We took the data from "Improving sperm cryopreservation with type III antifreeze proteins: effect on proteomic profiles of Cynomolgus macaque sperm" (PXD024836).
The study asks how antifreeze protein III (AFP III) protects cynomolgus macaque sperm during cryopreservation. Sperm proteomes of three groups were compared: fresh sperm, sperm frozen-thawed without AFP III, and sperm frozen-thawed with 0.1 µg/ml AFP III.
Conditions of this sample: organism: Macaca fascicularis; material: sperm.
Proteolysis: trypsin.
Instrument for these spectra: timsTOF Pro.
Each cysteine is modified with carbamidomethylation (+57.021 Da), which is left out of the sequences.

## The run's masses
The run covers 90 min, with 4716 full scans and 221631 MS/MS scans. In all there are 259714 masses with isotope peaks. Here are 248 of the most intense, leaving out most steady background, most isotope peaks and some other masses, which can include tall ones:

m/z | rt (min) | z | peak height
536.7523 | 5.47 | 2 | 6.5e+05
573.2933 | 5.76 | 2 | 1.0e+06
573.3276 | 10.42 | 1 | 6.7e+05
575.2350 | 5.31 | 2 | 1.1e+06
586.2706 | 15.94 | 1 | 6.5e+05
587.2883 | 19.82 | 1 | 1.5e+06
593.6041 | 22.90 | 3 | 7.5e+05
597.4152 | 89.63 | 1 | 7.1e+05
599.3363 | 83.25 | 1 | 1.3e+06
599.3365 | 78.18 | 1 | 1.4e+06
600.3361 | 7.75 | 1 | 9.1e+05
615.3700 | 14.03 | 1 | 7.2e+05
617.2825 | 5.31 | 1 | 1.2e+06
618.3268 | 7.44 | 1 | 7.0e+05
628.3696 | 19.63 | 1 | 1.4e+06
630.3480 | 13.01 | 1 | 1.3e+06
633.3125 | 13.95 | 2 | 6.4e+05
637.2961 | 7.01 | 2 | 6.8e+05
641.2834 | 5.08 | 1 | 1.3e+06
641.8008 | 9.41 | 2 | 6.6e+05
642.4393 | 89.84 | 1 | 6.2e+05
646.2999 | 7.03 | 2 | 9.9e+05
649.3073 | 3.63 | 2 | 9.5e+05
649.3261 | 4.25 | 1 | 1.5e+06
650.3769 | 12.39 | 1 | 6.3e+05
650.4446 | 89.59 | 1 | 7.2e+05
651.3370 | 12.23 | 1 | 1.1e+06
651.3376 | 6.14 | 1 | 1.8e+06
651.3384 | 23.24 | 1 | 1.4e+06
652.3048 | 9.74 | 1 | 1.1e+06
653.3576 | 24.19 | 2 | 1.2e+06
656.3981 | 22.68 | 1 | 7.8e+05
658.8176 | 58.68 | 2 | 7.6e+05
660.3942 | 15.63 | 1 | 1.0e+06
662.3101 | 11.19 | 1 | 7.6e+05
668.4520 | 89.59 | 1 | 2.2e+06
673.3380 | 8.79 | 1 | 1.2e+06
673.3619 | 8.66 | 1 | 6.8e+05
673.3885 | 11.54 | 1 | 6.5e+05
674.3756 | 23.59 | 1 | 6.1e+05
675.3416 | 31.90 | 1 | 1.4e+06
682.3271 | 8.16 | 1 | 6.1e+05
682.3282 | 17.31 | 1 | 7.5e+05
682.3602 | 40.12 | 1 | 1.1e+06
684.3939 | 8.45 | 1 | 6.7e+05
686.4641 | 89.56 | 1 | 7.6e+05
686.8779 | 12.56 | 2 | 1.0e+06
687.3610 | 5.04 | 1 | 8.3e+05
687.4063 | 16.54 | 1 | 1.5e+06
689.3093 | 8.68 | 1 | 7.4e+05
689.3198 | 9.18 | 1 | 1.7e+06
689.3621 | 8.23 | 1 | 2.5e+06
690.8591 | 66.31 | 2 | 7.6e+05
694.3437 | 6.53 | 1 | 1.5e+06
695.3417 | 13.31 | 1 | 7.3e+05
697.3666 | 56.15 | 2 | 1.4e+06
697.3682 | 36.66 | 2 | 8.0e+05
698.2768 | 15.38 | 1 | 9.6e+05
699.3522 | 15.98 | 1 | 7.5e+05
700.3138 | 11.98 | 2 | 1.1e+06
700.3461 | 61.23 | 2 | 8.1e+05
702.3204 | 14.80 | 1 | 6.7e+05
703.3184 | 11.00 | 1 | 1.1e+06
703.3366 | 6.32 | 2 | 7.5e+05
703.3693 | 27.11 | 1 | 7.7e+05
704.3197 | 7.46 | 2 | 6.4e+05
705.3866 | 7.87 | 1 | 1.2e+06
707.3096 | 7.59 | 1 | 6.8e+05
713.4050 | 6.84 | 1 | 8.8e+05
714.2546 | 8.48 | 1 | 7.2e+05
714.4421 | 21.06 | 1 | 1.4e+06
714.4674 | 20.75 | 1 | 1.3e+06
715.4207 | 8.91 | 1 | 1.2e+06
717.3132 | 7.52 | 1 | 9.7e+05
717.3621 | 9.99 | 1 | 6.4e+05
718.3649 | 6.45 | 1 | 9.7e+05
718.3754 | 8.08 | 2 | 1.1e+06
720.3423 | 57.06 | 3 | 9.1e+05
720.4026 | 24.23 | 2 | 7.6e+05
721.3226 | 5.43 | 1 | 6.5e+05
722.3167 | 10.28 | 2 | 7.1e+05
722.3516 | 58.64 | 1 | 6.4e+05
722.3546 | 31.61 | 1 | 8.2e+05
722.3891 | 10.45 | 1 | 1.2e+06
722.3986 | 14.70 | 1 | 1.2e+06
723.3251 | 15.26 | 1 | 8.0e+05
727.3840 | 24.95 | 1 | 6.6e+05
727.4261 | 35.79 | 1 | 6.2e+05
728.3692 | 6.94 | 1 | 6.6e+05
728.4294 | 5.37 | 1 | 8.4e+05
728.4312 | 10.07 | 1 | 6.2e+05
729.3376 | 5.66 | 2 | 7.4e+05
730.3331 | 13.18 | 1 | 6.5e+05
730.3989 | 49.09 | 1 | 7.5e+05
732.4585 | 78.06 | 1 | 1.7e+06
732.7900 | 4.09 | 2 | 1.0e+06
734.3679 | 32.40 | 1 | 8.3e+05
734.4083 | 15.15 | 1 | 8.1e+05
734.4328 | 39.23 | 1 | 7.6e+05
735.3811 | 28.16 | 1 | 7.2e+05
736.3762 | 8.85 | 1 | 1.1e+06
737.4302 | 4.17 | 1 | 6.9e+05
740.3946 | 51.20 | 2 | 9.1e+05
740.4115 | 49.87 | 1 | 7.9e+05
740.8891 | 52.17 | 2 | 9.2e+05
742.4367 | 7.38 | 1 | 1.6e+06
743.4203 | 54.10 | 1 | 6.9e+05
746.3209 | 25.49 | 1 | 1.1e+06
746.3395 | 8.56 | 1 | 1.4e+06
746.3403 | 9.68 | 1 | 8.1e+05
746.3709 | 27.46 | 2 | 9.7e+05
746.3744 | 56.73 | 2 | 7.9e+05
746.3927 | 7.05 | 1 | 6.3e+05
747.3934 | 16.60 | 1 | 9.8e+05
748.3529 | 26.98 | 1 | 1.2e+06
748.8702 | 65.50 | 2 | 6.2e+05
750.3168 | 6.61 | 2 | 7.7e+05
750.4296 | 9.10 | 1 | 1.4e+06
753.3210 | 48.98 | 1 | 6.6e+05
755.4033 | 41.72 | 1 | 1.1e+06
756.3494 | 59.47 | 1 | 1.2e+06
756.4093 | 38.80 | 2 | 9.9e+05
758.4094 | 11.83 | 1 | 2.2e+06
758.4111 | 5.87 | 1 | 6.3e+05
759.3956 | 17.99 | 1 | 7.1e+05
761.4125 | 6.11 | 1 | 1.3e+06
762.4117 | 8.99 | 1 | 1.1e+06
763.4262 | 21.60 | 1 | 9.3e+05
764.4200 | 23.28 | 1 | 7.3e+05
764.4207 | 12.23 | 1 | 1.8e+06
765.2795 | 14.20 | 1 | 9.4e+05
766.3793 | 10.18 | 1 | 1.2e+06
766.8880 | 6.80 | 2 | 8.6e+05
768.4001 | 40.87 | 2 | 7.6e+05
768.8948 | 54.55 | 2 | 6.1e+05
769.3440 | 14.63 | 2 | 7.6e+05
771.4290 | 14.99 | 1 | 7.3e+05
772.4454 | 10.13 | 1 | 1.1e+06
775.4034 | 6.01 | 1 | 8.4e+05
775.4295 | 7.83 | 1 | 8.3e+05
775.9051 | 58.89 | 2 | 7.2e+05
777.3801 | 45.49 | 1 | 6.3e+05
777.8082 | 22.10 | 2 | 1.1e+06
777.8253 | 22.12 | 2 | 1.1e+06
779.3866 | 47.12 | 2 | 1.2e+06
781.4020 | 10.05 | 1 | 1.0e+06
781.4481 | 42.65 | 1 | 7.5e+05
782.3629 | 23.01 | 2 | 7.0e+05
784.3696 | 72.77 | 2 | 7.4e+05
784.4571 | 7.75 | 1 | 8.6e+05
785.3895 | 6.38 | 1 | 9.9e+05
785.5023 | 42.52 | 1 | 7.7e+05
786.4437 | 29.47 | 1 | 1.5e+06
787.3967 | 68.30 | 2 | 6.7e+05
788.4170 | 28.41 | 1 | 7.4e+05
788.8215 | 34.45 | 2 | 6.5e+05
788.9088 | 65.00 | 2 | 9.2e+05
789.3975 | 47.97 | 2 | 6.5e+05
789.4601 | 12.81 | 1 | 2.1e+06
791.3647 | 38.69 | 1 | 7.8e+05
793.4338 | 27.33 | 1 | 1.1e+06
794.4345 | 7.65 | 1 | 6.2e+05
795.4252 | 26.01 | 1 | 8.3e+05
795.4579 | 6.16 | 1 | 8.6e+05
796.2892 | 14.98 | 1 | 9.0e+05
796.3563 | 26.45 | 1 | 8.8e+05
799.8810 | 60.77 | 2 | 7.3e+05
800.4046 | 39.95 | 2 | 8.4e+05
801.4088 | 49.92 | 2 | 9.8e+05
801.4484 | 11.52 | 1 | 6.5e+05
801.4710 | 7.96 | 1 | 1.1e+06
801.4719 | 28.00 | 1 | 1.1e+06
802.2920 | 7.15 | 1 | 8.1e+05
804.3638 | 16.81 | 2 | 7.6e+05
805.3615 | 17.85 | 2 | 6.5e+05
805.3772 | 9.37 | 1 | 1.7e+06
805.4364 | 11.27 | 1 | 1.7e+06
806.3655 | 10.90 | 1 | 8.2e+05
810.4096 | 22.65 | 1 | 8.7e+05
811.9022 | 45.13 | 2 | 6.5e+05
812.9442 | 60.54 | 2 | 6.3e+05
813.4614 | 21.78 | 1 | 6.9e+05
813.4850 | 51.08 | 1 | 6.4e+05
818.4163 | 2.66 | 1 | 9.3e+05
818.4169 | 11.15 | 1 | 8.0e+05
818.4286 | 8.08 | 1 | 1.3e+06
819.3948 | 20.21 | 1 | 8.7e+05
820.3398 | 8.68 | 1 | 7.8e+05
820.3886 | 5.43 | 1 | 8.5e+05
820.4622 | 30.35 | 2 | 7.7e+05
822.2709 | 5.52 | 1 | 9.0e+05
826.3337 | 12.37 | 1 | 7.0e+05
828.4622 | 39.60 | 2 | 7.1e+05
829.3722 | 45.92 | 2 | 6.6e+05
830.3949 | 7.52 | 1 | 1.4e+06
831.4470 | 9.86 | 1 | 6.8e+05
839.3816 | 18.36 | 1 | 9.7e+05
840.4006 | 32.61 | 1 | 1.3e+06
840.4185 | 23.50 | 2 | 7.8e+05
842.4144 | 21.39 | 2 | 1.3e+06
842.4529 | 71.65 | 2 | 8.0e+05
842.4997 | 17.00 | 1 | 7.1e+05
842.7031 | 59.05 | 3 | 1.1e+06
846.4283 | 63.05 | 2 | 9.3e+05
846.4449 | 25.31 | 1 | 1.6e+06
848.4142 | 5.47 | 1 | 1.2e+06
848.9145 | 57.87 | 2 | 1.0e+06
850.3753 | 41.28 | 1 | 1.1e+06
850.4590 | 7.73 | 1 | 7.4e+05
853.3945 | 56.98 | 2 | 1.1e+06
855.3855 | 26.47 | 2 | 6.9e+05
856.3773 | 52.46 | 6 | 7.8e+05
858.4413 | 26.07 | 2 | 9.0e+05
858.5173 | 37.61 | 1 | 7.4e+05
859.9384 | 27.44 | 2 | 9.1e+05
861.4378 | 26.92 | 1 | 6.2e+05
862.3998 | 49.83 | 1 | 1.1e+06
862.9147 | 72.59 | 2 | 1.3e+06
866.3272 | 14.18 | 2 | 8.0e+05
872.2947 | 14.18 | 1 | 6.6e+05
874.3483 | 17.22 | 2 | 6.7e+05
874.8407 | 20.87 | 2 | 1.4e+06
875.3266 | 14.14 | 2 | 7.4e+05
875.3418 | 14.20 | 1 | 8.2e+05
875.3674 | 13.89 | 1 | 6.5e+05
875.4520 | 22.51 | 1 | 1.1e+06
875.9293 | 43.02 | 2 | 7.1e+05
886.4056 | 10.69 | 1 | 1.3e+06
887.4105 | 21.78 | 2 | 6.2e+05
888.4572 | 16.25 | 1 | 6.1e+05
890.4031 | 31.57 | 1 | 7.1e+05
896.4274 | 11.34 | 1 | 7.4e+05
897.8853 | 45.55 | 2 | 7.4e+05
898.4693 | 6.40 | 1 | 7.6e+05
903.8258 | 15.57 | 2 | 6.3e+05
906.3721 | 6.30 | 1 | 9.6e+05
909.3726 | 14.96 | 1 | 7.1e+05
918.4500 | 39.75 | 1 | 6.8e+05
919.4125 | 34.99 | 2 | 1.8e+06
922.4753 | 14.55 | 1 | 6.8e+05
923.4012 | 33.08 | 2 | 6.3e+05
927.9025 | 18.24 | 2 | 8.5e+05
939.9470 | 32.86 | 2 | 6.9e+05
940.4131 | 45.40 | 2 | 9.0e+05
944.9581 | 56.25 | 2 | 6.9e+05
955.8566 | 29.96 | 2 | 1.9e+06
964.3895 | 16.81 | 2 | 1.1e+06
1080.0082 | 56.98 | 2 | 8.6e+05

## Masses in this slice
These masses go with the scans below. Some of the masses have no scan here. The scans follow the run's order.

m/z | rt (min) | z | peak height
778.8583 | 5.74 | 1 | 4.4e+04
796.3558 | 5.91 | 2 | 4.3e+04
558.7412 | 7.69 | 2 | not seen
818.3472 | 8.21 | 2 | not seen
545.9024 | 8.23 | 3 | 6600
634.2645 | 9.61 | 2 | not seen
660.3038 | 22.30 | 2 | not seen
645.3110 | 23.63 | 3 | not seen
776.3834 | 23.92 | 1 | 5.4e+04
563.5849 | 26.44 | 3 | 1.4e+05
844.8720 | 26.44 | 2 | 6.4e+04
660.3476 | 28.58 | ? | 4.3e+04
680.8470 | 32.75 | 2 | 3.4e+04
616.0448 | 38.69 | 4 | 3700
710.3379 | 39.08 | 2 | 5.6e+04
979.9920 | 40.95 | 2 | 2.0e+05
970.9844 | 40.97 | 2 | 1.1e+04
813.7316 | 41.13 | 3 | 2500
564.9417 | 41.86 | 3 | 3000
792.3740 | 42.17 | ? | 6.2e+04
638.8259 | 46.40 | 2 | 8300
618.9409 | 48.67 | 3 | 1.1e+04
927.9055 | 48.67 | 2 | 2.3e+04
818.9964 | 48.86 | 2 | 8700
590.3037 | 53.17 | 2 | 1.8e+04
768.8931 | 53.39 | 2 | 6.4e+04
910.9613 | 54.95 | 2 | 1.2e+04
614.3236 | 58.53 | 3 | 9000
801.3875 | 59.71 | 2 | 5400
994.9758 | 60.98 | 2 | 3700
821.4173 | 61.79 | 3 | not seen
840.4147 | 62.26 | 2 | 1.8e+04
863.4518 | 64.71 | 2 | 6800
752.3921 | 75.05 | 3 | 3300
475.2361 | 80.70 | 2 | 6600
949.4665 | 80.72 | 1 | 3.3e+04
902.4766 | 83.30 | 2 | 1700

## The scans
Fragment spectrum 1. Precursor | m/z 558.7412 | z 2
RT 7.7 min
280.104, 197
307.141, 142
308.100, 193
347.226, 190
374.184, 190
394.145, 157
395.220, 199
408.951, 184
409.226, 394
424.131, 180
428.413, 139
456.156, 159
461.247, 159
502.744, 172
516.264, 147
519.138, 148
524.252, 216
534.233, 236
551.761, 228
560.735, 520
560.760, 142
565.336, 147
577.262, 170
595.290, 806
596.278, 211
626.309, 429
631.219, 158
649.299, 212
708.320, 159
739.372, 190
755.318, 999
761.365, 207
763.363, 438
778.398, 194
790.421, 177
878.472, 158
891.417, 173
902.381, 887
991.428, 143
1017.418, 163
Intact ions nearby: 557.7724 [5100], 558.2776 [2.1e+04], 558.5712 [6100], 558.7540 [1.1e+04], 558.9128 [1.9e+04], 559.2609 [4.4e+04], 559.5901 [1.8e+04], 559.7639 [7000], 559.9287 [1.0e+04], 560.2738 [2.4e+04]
Hits:
#1 VDFCADHPR | high, 99%
Annotated peaks:
409.23	y3
524.25	y4
595.29	y5
755.32	y6
902.38	y7
1017.42	y8

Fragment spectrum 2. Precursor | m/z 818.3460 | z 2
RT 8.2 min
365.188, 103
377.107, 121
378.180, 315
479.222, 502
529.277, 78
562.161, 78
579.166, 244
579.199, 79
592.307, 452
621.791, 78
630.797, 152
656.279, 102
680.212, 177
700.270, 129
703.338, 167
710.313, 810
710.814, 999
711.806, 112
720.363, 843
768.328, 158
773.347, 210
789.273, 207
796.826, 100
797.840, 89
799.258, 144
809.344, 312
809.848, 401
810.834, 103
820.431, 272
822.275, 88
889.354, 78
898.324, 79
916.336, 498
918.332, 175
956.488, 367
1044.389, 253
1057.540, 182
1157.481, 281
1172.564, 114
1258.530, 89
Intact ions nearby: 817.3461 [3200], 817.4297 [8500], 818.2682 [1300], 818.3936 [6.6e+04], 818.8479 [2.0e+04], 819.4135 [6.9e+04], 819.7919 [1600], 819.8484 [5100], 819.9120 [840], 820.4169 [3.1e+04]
Hits:
#1 TDCSDTHVQLTCAK | high, 99%
Annotated peaks:
365.19	internal HVQ
377.11	b3
378.18	y3
479.22	y4
529.28	y9^2
579.17	b5
592.31	y5
621.79	y11-17^2
680.21	b6
703.34	y6-17
710.31	y12^2
710.81	y12^2+i
720.36	y6
799.26	b7-18
809.34	precursor-18^2
809.85	precursor-17^2
898.32	b8-18
916.34	b8
956.49	y8
1044.39	b9
1057.54	y9
1157.48	b10
1172.56	y10
1258.53	b11

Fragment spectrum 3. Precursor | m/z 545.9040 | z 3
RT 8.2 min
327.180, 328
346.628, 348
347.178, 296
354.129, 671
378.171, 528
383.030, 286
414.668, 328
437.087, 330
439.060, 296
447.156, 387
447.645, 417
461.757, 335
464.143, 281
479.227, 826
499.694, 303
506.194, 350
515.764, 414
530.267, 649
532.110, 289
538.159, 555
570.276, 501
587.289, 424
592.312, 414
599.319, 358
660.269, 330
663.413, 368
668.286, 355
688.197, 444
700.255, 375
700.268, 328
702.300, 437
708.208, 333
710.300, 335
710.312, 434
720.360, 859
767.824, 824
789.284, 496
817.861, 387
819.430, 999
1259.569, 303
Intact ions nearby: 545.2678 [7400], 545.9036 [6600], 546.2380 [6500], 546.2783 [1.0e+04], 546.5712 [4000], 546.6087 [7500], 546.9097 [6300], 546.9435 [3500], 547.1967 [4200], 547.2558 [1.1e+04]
The same neutral mass as scan 2, in a different charge state and at about the same time. Recurring here: that scan's y3, y4, y5, y6 and y12^2.
Hits:
#1 TDCSDTHVQLTCAK | high, 99%
Annotated peaks:
378.17	y3
464.14	b4
479.23	y4
592.31	y5
710.31	y12^2
720.36	y6
767.82	y13^2
819.43	y7
1259.57	y11

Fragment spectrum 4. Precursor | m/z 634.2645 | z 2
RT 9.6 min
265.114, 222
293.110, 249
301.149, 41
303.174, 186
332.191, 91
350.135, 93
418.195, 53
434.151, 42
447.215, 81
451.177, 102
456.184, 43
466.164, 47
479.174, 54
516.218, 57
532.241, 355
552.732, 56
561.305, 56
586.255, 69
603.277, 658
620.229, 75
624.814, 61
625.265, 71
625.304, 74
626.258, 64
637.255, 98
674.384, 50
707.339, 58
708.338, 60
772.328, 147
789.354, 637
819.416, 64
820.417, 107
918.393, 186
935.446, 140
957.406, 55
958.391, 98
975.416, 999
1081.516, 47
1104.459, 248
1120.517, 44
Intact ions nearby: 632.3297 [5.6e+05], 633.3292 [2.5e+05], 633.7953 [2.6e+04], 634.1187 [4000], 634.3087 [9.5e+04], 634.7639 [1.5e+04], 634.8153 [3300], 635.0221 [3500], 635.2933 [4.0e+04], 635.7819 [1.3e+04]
Hits:
#1 YEGEWANDQR | high, 99%
Annotated peaks:
265.11	a2
293.11	b2
303.17	y2
418.20	y3
451.18	a4
479.17	b4
532.24	y4
552.73	y9^2
586.26	y5-17
603.28	y5
772.33	y6-17
789.35	y6
918.39	y7
957.41	y8-18
958.39	y8-17
975.42	y8
1104.46	y9

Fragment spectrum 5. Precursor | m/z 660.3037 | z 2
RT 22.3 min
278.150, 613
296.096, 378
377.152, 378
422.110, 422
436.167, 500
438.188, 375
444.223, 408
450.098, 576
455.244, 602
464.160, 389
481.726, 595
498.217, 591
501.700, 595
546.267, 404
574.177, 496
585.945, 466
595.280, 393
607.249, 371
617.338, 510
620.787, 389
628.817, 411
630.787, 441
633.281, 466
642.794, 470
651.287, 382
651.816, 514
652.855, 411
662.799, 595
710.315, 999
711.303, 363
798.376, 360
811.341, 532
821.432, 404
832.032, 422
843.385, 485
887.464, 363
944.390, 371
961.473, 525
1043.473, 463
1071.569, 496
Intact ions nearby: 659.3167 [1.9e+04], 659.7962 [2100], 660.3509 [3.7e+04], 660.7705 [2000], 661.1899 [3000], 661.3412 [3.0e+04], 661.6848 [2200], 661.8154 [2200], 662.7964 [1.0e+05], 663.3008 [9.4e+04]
Hits:
#1 MVEHLMDSVMK | very low, 25%
Annotated peaks:
278.15	y2
710.32	y6

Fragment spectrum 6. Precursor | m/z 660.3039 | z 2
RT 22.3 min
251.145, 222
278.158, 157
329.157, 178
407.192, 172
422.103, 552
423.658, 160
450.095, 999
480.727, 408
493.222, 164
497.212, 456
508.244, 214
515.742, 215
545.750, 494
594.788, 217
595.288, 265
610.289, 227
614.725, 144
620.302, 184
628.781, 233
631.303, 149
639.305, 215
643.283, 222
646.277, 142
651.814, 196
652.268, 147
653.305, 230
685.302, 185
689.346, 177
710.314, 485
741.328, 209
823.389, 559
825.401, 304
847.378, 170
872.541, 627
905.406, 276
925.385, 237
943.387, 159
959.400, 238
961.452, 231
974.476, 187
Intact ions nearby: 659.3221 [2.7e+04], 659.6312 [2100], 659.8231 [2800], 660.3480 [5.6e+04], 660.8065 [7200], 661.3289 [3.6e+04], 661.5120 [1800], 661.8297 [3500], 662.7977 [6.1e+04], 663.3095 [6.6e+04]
Hits:
#1 MVEHLMDSVMK | high, 99%
Annotated peaks:
278.16	y2
480.73	y8^2
497.21	b4
594.79	y10^2
595.29	y10^2+i
610.29	b5
710.31	y6
741.33	b6
823.39	y7
925.39	b8-18
943.39	b8

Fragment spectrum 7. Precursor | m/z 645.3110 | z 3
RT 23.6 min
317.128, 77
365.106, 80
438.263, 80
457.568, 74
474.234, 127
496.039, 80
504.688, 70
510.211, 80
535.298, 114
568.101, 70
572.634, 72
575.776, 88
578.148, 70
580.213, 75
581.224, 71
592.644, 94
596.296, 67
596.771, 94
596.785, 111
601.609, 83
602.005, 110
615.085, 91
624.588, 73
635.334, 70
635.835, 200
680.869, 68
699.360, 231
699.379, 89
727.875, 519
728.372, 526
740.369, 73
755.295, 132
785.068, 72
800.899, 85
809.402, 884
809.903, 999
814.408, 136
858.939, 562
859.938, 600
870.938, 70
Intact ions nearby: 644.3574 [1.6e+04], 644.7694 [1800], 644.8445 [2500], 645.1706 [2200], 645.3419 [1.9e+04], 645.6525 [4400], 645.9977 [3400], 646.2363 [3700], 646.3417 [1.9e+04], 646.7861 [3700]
Hits:
#1 GCVYGQEAVRPSVGPMAR | fairly high, 90%
Annotated peaks:
317.13	b3
535.30	y10^2
635.33	y12^2
699.36	y13^2
727.88	y14^2
728.37	y14^2+i
800.90	y15-17^2
809.40	y15^2
809.90	y15^2+i
814.41	y8
858.94	y16^2

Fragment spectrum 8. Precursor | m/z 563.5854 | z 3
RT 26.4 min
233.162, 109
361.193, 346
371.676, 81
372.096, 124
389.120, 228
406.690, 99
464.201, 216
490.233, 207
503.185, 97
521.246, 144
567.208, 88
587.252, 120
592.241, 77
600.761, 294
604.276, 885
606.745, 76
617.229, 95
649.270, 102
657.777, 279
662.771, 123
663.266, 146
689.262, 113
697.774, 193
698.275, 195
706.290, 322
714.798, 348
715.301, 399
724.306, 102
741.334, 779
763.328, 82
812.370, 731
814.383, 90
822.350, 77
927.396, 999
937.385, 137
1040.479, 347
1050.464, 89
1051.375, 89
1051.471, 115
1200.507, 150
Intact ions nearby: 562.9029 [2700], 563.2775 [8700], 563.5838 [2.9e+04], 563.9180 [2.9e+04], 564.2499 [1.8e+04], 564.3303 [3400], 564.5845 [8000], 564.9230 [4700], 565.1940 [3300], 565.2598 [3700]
Hits:
#1 FINNCLDAHNEWR | high, 99%
Annotated peaks:
233.16	a2
361.19	y2
389.12	internal NNC
406.69	y6^2
464.20	y7^2
490.23	y3
503.19	internal NCLD
587.25	y4-17
592.24	y9-17^2
600.76	y9^2
604.28	y4
649.27	b5
657.78	y10^2
706.29	y11-17^2
714.80	y11^2
715.30	y11^2+i
724.31	y5-17
741.33	y5
812.37	y6
927.40	y7
1040.48	y8
1200.51	y9

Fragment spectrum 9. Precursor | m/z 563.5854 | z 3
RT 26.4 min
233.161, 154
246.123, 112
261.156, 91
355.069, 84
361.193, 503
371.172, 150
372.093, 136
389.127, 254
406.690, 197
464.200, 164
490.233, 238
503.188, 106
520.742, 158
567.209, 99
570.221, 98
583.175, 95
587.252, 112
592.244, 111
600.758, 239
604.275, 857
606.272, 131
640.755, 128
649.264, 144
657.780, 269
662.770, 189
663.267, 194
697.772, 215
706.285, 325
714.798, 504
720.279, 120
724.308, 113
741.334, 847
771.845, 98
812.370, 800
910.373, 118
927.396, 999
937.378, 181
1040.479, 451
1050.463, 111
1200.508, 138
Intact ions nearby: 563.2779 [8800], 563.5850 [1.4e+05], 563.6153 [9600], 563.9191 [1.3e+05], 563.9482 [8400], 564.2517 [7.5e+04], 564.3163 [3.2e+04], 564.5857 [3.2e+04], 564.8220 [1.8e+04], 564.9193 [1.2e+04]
Same precursor as scan 8 and at about the same time. Shared peaks include scan 8's y6^2, y7, y7^2, y8, y9, y9^2, y10^2 and y11^2.
Hits:
#1 FINNCLDAHNEWR | high, 99%
Annotated peaks:
233.16	a2
261.16	b2
361.19	y2
371.17	y5^2
406.69	y6^2
464.20	y7^2
490.23	y3
503.19	internal NCLD
520.74	y8^2
587.25	y4-17
592.24	y9-17^2
600.76	y9^2
604.28	y4
649.26	b5
657.78	y10^2
706.29	y11-17^2
714.80	y11^2
724.31	y5-17
741.33	y5
812.37	y6
910.37	y7-17
927.40	y7
1040.48	y8
1200.51	y9

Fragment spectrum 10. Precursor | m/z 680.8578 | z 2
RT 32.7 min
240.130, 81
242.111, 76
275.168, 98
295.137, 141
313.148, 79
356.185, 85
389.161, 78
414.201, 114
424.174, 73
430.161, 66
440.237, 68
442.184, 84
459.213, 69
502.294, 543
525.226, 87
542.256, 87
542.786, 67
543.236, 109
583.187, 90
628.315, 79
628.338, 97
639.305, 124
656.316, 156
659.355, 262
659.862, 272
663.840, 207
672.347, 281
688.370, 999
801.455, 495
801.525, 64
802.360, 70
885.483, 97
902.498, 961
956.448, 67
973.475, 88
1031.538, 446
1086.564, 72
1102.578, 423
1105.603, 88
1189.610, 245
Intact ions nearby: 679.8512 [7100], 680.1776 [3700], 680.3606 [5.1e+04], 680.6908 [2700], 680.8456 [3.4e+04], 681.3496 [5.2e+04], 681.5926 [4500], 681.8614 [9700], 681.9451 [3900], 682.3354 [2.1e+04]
Hits:
#1 K(+43.01)SAETLWNIQK | low, 55%
#2 (+43.01)-KSAETLWNIQK | very low, 35%
Annotated peaks for the leading candidate:
242.11	b2-17
275.17	y2
313.15	b3-17
389.16	internal SAET
442.18	b4-17
459.21	b4
502.29	y4
542.26	b5-18
542.79	y9-18^2
543.24	b5-17
656.32	b6-17
672.35	precursor-17^2
688.37	y5
801.46	y6
885.48	y7-17
902.50	y7
956.45	b8-17
973.48	b8
1031.54	y8
1102.58	y9
1189.61	y10

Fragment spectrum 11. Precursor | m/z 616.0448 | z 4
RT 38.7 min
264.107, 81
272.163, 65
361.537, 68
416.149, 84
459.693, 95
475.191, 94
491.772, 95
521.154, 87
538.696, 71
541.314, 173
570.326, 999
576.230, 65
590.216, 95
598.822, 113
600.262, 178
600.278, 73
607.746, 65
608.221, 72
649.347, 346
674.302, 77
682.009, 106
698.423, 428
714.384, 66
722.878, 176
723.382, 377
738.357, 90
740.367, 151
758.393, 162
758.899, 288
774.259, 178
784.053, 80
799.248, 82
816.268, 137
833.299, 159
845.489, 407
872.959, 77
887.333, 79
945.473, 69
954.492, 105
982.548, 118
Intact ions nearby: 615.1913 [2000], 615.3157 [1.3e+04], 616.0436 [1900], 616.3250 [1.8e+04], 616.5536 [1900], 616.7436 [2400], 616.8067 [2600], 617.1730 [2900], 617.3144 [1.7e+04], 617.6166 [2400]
Hits:
#1 NESSHYDLAFTDVHFKPGQIR | high, 99%
Annotated peaks:
416.15	internal HYD
475.19	internal SSHY
491.77	y8^2
541.31	y9^2
570.33	y5
598.82	y10^2
649.35	y11^2
682.01	y17^3
698.42	y6
722.88	y12^2
758.39	y13^2
758.90	y13^2+i
816.27	b7-17
833.30	b7
845.49	y7
945.47	y16-17^2
982.55	y8

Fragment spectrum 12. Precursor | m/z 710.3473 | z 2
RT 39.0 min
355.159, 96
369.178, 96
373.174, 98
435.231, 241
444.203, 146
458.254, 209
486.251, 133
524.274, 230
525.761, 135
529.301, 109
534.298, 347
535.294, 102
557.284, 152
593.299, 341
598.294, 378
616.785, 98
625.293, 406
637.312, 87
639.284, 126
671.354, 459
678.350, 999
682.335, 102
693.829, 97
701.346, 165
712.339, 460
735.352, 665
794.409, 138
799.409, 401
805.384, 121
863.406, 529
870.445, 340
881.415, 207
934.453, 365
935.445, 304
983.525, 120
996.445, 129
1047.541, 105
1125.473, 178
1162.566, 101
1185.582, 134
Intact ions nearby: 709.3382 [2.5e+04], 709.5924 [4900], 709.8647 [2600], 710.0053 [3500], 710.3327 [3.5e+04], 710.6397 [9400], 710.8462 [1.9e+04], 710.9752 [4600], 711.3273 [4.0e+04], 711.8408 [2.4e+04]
Hits:
#1 GISDLAQHYLM(+15.99)R | high, 99%
Annotated peaks:
355.16	b4-18
373.17	b4
435.23	y3
458.25	a5
486.25	b5
524.27	y8^2
534.30	y4-64
557.28	b6
593.30	y10-64^2
598.29	y4
616.79	y10-17^2
625.29	y10^2
671.35	y5-64
678.35	precursor-64^2
701.35	precursor-18^2
735.35	y5
799.41	y6-64
805.38	b8-17
863.41	y6
870.45	y7-64
934.45	y7
983.53	y8-64
1047.54	y8
1162.57	y9
1185.58	y10-64

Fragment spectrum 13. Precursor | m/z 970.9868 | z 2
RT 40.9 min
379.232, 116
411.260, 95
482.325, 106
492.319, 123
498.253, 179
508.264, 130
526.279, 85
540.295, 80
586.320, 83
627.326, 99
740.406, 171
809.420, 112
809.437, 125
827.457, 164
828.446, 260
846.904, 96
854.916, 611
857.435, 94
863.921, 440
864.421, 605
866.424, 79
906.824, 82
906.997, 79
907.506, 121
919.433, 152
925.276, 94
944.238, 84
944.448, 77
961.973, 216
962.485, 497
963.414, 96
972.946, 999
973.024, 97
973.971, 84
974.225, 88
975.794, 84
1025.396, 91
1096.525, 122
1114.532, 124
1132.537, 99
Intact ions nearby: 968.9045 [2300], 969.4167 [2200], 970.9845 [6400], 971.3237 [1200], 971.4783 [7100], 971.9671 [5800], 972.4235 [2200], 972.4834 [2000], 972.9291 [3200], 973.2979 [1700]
Hits:
#1 TLPVVTESST(-18.01)SPYVTSYK | very low, 15%
#2 TLPVVTESSTS(-18.01)PYVTSYK | very low, 10%
#3 TLPVVTESS(-18.01)TSPYVTSYK | very low, 10%
Annotated peaks for the leading candidate:
411.26	b4
492.32	b5-18
498.25	y4
740.41	b7
809.44	b8-18
827.46	b8
854.92	y16-18^2
857.44	y7
863.92	y16^2
864.42	y16^2+i
944.45	y8
961.97	precursor-18^2
962.49	precursor-17^2
1096.53	y10-18
1114.53	y10

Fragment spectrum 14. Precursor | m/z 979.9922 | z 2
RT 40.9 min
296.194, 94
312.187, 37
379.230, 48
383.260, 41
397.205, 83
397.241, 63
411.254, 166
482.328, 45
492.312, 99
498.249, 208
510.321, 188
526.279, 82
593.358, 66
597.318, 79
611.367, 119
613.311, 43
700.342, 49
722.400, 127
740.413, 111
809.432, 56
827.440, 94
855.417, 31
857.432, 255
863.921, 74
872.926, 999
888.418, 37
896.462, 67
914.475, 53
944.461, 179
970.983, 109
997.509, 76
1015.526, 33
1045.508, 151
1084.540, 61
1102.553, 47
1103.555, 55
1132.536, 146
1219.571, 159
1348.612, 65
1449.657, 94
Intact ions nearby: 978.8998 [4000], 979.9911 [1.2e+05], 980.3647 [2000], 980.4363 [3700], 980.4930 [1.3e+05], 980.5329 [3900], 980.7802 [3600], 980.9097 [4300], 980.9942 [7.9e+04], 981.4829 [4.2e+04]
Hits:
#1 TLPVVTESSTSPYVTSYK | high, 99%
Annotated peaks:
296.19	internal PVV
312.19	b3
383.26	a4
397.21	y3
397.24	internal PVVT
411.25	b4
482.33	a5
492.31	b5-18
498.25	y4
510.32	b5
526.28	internal PVVTE
593.36	b6-18
597.32	y5
611.37	b6
613.31	internal PVVTES
722.40	b7-18
740.41	b7
809.43	b8-18
827.44	b8
857.43	y7
863.92	y16-18^2
872.93	y16^2
896.46	b9-18
914.48	b9
944.46	y8
970.98	precursor-18^2
997.51	b10-18
1015.53	b10
1045.51	y9
1084.54	b11-18
1102.55	b11
1103.56	b11+i
1132.54	y10
1219.57	y11
1348.61	y12
1449.66	y13

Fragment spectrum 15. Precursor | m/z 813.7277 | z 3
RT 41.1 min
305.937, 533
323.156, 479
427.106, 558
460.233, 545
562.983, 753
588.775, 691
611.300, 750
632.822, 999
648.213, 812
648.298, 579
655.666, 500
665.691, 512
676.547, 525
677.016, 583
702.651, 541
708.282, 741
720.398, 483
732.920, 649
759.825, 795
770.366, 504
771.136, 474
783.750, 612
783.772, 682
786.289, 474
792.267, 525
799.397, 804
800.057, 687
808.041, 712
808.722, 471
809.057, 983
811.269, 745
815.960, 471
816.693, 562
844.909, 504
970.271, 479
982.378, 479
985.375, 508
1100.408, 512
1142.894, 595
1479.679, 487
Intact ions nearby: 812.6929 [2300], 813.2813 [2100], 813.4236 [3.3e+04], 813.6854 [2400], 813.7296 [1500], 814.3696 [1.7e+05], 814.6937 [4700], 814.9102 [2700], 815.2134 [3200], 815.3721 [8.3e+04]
Hits: no peptide assigned

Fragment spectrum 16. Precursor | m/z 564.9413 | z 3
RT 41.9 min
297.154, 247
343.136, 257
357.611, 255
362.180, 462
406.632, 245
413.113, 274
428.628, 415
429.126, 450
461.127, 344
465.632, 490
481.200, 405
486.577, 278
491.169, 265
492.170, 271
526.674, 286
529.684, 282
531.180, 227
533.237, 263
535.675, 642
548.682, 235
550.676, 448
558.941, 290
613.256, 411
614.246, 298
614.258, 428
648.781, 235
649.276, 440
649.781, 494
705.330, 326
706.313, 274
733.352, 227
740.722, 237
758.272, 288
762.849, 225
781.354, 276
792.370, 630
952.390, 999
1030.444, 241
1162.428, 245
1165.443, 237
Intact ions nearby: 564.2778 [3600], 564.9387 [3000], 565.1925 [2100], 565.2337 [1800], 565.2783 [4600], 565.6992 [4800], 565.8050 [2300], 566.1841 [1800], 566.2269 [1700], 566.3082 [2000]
Hits:
#1 GLLIACLCHDLDHR | fairly high, 90%
Annotated peaks:
481.20	internal HDLD
533.24	y8^2
558.94	precursor-18^3
613.26	y9^2
648.78	y10^2
705.33	y11^2
792.37	y6
952.39	y7

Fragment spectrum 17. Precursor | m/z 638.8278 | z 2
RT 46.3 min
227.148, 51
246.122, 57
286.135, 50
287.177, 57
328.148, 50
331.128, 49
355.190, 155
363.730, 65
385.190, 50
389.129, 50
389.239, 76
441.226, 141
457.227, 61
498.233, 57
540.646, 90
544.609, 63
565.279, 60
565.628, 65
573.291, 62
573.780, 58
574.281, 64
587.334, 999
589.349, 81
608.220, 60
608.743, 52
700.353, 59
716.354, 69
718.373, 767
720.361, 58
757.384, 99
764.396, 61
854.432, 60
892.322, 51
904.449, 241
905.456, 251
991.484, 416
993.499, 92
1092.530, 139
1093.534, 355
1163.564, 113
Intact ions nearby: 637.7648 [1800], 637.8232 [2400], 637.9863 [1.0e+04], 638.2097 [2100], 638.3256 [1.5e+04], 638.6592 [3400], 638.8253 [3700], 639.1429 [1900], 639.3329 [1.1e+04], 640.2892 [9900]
Hits:
#1 LATSWMPTLEK | high, 99%
Annotated peaks:
355.19	b4-18
389.24	y3
587.33	y5
718.37	y6
904.45	y7
905.46	y7+i
991.48	y8
1092.53	y9
1163.56	y10

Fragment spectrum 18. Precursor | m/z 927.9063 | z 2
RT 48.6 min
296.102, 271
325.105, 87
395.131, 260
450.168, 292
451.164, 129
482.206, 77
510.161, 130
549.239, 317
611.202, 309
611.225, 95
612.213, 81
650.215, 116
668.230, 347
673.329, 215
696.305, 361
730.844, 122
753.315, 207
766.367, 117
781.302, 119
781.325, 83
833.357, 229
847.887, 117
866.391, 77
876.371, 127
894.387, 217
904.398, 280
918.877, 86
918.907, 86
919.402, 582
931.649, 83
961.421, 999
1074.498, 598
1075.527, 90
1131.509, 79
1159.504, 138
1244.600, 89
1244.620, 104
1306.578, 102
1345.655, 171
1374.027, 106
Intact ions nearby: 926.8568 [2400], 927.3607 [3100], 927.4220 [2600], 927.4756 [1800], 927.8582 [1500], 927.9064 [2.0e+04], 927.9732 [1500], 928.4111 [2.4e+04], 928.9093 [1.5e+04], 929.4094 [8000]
Hits:
#1 CYADTGLLGAHFVCDR | high, 99%
Annotated peaks:
296.10	a2
395.13	b3
450.17	y3
510.16	b4
549.24	y4
611.20	b5
650.22	b6-18
668.23	b6
673.33	y12^2
696.31	y5
730.84	y13^2
753.32	a7
766.37	y14^2
781.33	b7
833.36	y6
847.89	y15^2
866.39	a8
876.37	b8-18
894.39	b8
904.40	y7
918.91	precursor-18^2
919.40	precursor-17^2
961.42	y8
1074.50	y9
1131.51	a11
1159.50	b11
1244.62	y11
1306.58	b12
1345.66	y12

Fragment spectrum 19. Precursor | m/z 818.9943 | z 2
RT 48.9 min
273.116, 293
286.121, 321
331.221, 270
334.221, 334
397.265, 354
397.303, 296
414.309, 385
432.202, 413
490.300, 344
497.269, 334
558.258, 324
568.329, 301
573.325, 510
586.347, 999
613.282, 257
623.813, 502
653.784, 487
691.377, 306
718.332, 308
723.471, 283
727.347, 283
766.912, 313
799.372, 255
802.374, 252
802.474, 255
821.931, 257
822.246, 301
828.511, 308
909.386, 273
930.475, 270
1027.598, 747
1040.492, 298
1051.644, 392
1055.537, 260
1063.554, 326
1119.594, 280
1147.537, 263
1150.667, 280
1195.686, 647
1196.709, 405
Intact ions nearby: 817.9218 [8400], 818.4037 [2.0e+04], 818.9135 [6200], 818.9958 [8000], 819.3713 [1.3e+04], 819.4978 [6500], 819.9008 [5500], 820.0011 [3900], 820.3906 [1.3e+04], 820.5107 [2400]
Hits:
#1 KVTLPAISQIPGVSVK | fairly high, 90%
Annotated peaks:
497.27	internal PAISQ
568.33	y6-18
586.35	y6
723.47	b7
1027.60	y10
1051.64	b10
1195.69	y12

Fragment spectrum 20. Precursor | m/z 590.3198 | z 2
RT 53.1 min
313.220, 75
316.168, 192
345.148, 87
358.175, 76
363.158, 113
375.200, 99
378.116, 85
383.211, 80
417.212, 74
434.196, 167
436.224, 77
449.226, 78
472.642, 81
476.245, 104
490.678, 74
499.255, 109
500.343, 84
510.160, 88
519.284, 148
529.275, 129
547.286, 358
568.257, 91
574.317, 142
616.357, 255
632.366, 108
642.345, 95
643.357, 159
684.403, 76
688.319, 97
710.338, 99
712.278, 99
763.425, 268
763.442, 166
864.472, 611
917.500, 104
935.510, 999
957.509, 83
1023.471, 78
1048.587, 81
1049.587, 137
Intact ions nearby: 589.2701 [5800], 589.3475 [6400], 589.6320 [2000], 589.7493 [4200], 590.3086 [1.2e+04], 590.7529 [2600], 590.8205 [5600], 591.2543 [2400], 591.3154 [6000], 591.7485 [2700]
Hits:
#1 MLATFNLLEK | high, 99%
Annotated peaks:
316.17	b3
375.20	internal FNL
417.21	b4
434.20	internal ATFN
476.25	internal TFNL
616.36	y5
763.44	y6
864.47	y7
917.50	y8-18
935.51	y8
1048.59	y9

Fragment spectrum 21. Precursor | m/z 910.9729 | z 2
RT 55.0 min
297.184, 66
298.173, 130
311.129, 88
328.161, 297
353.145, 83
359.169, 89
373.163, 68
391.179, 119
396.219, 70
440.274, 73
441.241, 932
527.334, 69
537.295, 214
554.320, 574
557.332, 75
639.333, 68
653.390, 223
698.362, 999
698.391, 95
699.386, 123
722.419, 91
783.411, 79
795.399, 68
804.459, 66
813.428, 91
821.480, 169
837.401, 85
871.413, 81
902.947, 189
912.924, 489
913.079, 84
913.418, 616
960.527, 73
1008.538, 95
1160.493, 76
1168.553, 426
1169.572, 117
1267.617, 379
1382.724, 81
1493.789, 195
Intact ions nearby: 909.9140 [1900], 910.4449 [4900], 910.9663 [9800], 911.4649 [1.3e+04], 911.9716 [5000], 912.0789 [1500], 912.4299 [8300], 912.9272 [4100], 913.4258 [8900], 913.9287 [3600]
Hits:
#1 NNVLIVCVPNPPIDEK | medium, 80%
#2 NNVLIVCVPNPPLDEK | very low, 10%
Annotated peaks for the leading candidate:
311.13	b3-17
328.16	b3
359.17	internal VCV
373.16	y3-18
391.18	y3
441.24	b4
537.30	b5-17
554.32	b5
653.39	b6
698.36	y6
795.40	b7-18
813.43	b7
1008.54	y9
1168.55	y10
1267.62	y11
1493.79	y13

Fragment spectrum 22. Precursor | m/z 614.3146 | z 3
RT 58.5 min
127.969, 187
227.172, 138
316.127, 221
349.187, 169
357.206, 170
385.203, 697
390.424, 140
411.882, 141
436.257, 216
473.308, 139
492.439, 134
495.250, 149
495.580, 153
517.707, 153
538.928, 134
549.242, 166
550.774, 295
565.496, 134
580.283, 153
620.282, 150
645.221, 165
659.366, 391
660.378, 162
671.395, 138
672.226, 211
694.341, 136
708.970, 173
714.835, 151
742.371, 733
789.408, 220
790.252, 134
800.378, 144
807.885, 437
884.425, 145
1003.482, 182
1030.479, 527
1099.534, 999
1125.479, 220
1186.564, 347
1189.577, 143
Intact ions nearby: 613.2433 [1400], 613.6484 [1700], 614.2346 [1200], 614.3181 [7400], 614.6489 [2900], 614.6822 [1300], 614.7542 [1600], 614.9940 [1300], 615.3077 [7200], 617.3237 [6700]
Hits:
#1 ILMPSLSPT(-18.01)MEEGNIVK | very low, 25%
#2 ILMPSLSPTME(-18.01)EGNIVK | very low, 10%
Annotated peaks for the leading candidate:
227.17	b2
316.13	internal MPS
385.20	internal PSLS
473.31	y4
495.25	y14^3
495.58	y14^3+i
538.93	y15^3
659.37	y6
742.37	y14^2
807.89	y15^2
1099.53	y10
1186.56	y11

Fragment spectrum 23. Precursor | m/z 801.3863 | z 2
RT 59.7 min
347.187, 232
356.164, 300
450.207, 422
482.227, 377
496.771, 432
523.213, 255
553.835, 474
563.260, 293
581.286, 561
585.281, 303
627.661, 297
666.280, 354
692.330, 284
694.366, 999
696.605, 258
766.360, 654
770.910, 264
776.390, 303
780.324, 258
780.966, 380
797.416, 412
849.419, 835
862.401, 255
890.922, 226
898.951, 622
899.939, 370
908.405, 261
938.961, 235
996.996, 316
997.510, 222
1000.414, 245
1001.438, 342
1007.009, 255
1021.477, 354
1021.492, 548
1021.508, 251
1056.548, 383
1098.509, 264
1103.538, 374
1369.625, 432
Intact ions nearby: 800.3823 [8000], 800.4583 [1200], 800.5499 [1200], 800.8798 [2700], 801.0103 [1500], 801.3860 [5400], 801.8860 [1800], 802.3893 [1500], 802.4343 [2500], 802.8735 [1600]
Hits:
#1 (-17.03)-QIEQVLIESEQM(+15.99)R | fairly high, 90%
Annotated peaks:
450.21	y3
581.29	b5
666.28	y5
694.37	b6
908.41	y7
1021.49	y8
1103.54	y9-17

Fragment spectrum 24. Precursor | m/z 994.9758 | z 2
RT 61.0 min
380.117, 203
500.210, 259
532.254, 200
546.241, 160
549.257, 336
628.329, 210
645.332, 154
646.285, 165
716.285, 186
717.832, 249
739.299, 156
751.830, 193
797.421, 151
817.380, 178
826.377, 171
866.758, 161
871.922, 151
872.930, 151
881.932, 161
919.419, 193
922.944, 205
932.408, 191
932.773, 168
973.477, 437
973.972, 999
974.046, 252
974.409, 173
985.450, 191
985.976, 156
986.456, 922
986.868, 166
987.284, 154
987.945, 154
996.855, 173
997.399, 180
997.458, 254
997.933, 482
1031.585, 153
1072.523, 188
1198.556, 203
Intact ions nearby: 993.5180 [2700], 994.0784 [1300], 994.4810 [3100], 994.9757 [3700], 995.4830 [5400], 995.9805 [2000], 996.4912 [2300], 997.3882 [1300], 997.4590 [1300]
Hits: not identified

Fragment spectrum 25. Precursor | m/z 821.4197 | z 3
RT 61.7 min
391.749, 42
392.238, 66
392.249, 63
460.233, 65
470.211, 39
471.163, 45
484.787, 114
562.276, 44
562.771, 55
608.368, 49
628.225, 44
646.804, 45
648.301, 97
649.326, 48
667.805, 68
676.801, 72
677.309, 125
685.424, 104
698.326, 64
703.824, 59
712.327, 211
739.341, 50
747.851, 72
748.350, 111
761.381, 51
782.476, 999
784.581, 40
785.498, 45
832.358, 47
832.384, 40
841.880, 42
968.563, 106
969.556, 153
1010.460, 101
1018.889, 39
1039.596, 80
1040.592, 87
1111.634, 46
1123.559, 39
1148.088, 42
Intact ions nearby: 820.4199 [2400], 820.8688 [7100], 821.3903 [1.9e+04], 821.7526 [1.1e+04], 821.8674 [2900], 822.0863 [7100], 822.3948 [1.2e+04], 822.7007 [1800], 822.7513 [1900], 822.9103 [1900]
Hits:
#1 QIEGHTICALGDGAAWPVQGLIR | fairly high, 90%
Annotated peaks:
391.75	y7^2
470.21	b8^2
484.79	y8^2
562.28	b10^2
608.37	internal PVQGLI
648.30	b12^2
667.81	b13-18^2
676.80	b13^2
685.42	y6
703.82	b14-17^2
712.33	b14^2
739.34	b15-17^2
747.85	b15^2
748.35	b15^2+i
761.38	b7-18
782.48	y7
832.38	b16-17^2
968.56	y8
1010.46	b9
1039.60	y9
1040.59	y9+i
1123.56	b10

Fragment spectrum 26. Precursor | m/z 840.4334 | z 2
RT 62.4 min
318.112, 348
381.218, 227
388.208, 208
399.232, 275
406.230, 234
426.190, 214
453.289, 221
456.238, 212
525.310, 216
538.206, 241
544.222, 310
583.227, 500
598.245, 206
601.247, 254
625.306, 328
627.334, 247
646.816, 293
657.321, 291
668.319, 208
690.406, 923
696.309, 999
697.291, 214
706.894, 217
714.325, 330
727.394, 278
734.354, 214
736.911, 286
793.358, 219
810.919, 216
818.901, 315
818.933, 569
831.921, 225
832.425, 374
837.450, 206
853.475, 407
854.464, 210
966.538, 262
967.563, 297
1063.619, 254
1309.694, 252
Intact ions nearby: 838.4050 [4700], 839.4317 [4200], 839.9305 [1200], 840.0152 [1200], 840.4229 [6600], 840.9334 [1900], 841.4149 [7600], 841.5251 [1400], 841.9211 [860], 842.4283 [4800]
Hits:
#1 ELEDNLLYK(+43.01)LSATK | low, 40%
Annotated peaks:
406.23	y4
583.23	b5-18
601.25	b5
690.41	y6
696.31	b6-18
697.29	b6-17
714.33	b6
831.92	precursor-17^2
832.43	precursor-17^2+i
853.48	y7

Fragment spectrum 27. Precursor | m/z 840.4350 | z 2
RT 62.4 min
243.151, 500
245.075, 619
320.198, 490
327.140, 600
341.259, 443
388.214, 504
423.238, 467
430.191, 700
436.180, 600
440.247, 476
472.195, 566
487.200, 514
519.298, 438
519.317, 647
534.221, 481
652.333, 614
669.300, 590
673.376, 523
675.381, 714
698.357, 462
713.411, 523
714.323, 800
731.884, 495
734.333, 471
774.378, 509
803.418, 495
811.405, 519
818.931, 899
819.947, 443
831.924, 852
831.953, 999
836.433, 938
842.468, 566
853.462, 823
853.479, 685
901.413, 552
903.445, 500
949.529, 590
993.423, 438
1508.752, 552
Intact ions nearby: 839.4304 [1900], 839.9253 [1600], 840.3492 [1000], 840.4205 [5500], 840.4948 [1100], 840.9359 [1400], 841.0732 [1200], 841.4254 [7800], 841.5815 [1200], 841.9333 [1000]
Hits:
#1 ELEDNLLYKLSATK(+43.01) | very low, 25%
#2 ELEDNLLYK(+43.01)LSATK | very low, 15%
Annotated peaks for the leading candidate:
487.20	b4
673.38	y6-17
714.32	b6
831.92	precursor-17^2
853.48	y7
949.53	y8-17

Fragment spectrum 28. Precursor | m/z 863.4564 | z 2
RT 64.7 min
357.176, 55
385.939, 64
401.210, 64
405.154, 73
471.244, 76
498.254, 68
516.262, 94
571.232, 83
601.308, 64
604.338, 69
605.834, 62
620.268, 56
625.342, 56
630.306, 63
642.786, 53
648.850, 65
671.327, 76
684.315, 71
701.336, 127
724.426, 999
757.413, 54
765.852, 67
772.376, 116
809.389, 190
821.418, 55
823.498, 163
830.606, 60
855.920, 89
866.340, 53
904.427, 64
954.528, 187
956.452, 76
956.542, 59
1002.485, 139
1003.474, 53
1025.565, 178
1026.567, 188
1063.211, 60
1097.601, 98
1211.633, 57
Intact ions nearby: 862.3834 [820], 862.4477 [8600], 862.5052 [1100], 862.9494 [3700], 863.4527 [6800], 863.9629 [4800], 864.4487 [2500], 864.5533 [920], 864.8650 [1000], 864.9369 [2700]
Hits:
#1 TSDVLNAAMVPLIEPR | fairly high, 90%
Annotated peaks:
401.21	y3
498.25	b5-18
516.26	b5
605.83	y11^2
630.31	b6
684.32	b7-17
701.34	b7
724.43	y6
772.38	b8
823.50	y7
954.53	y8
1002.49	b10
1025.57	y9
1026.57	y9+i

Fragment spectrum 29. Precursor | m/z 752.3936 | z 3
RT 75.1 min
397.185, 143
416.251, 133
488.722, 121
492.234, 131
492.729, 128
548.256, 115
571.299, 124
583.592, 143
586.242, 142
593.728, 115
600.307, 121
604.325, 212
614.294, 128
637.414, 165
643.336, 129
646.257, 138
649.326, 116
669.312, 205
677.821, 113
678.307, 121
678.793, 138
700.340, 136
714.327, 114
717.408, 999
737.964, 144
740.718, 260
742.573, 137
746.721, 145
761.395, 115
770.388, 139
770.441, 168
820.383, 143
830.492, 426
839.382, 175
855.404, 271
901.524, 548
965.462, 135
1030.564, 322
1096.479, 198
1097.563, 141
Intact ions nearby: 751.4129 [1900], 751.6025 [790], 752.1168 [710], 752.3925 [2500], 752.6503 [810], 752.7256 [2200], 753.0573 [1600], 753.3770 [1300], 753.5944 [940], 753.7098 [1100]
Hits:
#1 QTEKDPGVQELEALIDTIQK | fairly high, 90%
Annotated peaks:
492.23	b9^2
548.26	b10-17^2
604.33	y5
669.31	b12-17^2
677.82	b12^2
717.41	y6
746.72	precursor-17^3
830.49	y7
855.40	b8
901.52	y8
965.46	b9-18
1030.56	y9

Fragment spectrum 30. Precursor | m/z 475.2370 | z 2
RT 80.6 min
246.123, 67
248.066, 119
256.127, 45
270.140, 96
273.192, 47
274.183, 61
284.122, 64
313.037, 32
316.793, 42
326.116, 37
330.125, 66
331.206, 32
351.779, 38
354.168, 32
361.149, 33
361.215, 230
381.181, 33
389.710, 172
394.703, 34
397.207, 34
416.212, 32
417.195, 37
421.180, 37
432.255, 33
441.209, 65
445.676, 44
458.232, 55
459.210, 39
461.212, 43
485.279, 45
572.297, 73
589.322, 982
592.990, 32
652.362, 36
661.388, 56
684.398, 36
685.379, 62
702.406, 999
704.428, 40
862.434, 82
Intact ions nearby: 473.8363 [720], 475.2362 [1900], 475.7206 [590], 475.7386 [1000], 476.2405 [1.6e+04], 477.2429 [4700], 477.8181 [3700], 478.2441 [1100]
Hits:
#1 SCLLDSVR | high, 99%
Annotated peaks:
248.07	b2
274.18	y2
361.15	b3
361.22	y3
458.23	y4-18
459.21	y4-17
572.30	y5-17
589.32	y5
684.40	y6-18
685.38	y6-17
702.41	y6
862.43	y7

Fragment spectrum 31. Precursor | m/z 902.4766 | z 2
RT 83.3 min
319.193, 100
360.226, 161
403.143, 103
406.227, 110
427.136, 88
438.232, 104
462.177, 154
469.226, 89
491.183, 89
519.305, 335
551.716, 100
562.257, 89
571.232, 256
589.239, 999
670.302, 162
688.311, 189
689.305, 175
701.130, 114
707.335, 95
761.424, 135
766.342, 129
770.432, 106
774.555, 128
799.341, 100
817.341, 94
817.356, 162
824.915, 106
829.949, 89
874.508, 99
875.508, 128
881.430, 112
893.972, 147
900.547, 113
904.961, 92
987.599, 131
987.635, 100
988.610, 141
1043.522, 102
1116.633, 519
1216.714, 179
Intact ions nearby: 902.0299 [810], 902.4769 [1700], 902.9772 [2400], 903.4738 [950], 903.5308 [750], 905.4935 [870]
Hits:
#1 SSEGEVVELIEIISTAK | high, 99%
Annotated peaks:
319.19	y3
403.14	internal SEGE
406.23	y4
519.31	y5
571.23	b6-18
589.24	b6
670.30	b7-18
688.31	b7
761.42	y7
799.34	b8-18
817.36	b8
874.51	y8
893.97	precursor-17^2
987.60	y9
988.61	y9+i
1043.52	b10
1116.63	y10

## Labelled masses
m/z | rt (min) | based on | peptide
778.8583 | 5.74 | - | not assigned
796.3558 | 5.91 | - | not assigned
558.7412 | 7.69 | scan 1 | VDFCADHPR
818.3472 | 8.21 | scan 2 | TDCSDTHVQLTCAK
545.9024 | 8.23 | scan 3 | TDCSDTHVQLTCAK
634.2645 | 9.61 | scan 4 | YEGEWANDQR
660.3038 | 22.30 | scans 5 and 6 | MVEHLMDSVMK
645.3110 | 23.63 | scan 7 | GCVYGQEAVRPSVGPMAR
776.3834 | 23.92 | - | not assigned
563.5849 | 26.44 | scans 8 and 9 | FINNCLDAHNEWR
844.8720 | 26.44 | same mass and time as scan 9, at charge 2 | FINNCLDAHNEWR
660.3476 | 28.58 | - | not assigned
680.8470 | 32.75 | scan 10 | K(+43.01)SAETLWNIQK (site uncertain)
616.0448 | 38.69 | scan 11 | NESSHYDLAFTDVHFKPGQIR
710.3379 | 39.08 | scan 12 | GISDLAQHYLM(+15.99)R
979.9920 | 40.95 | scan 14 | TLPVVTESSTSPYVTSYK
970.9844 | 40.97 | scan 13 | TLPVVTESST(-18.01)SPYVTSYK (only a guess)
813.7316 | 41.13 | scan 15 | not assigned
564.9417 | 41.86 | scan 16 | GLLIACLCHDLDHR
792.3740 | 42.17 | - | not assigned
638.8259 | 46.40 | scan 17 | LATSWMPTLEK
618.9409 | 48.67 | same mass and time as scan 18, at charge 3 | CYADTGLLGAHFVCDR
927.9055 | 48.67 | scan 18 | CYADTGLLGAHFVCDR
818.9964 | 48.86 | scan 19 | KVTLPAISQIPGVSVK
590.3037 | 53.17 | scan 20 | MLATFNLLEK
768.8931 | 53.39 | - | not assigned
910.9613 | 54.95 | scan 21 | NNVLIVCVPNPPIDEK (I or L uncertain)
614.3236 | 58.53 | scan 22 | ILMPSLSPT(-18.01)MEEGNIVK (only a guess)
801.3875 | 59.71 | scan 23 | (-17.03)-QIEQVLIESEQM(+15.99)R
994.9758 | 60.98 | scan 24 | not assigned
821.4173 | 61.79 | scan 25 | QIEGHTICALGDGAAWPVQGLIR
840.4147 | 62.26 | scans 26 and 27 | ELEDNLLYK(+43.01)LSATK (only a guess)
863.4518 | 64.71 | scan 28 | TSDVLNAAMVPLIEPR
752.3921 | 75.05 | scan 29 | QTEKDPGVQELEALIDTIQK
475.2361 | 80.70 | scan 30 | SCLLDSVR
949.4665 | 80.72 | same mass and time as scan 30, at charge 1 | SCLLDSVR
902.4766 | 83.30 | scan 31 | SSEGEVVELIEIISTAK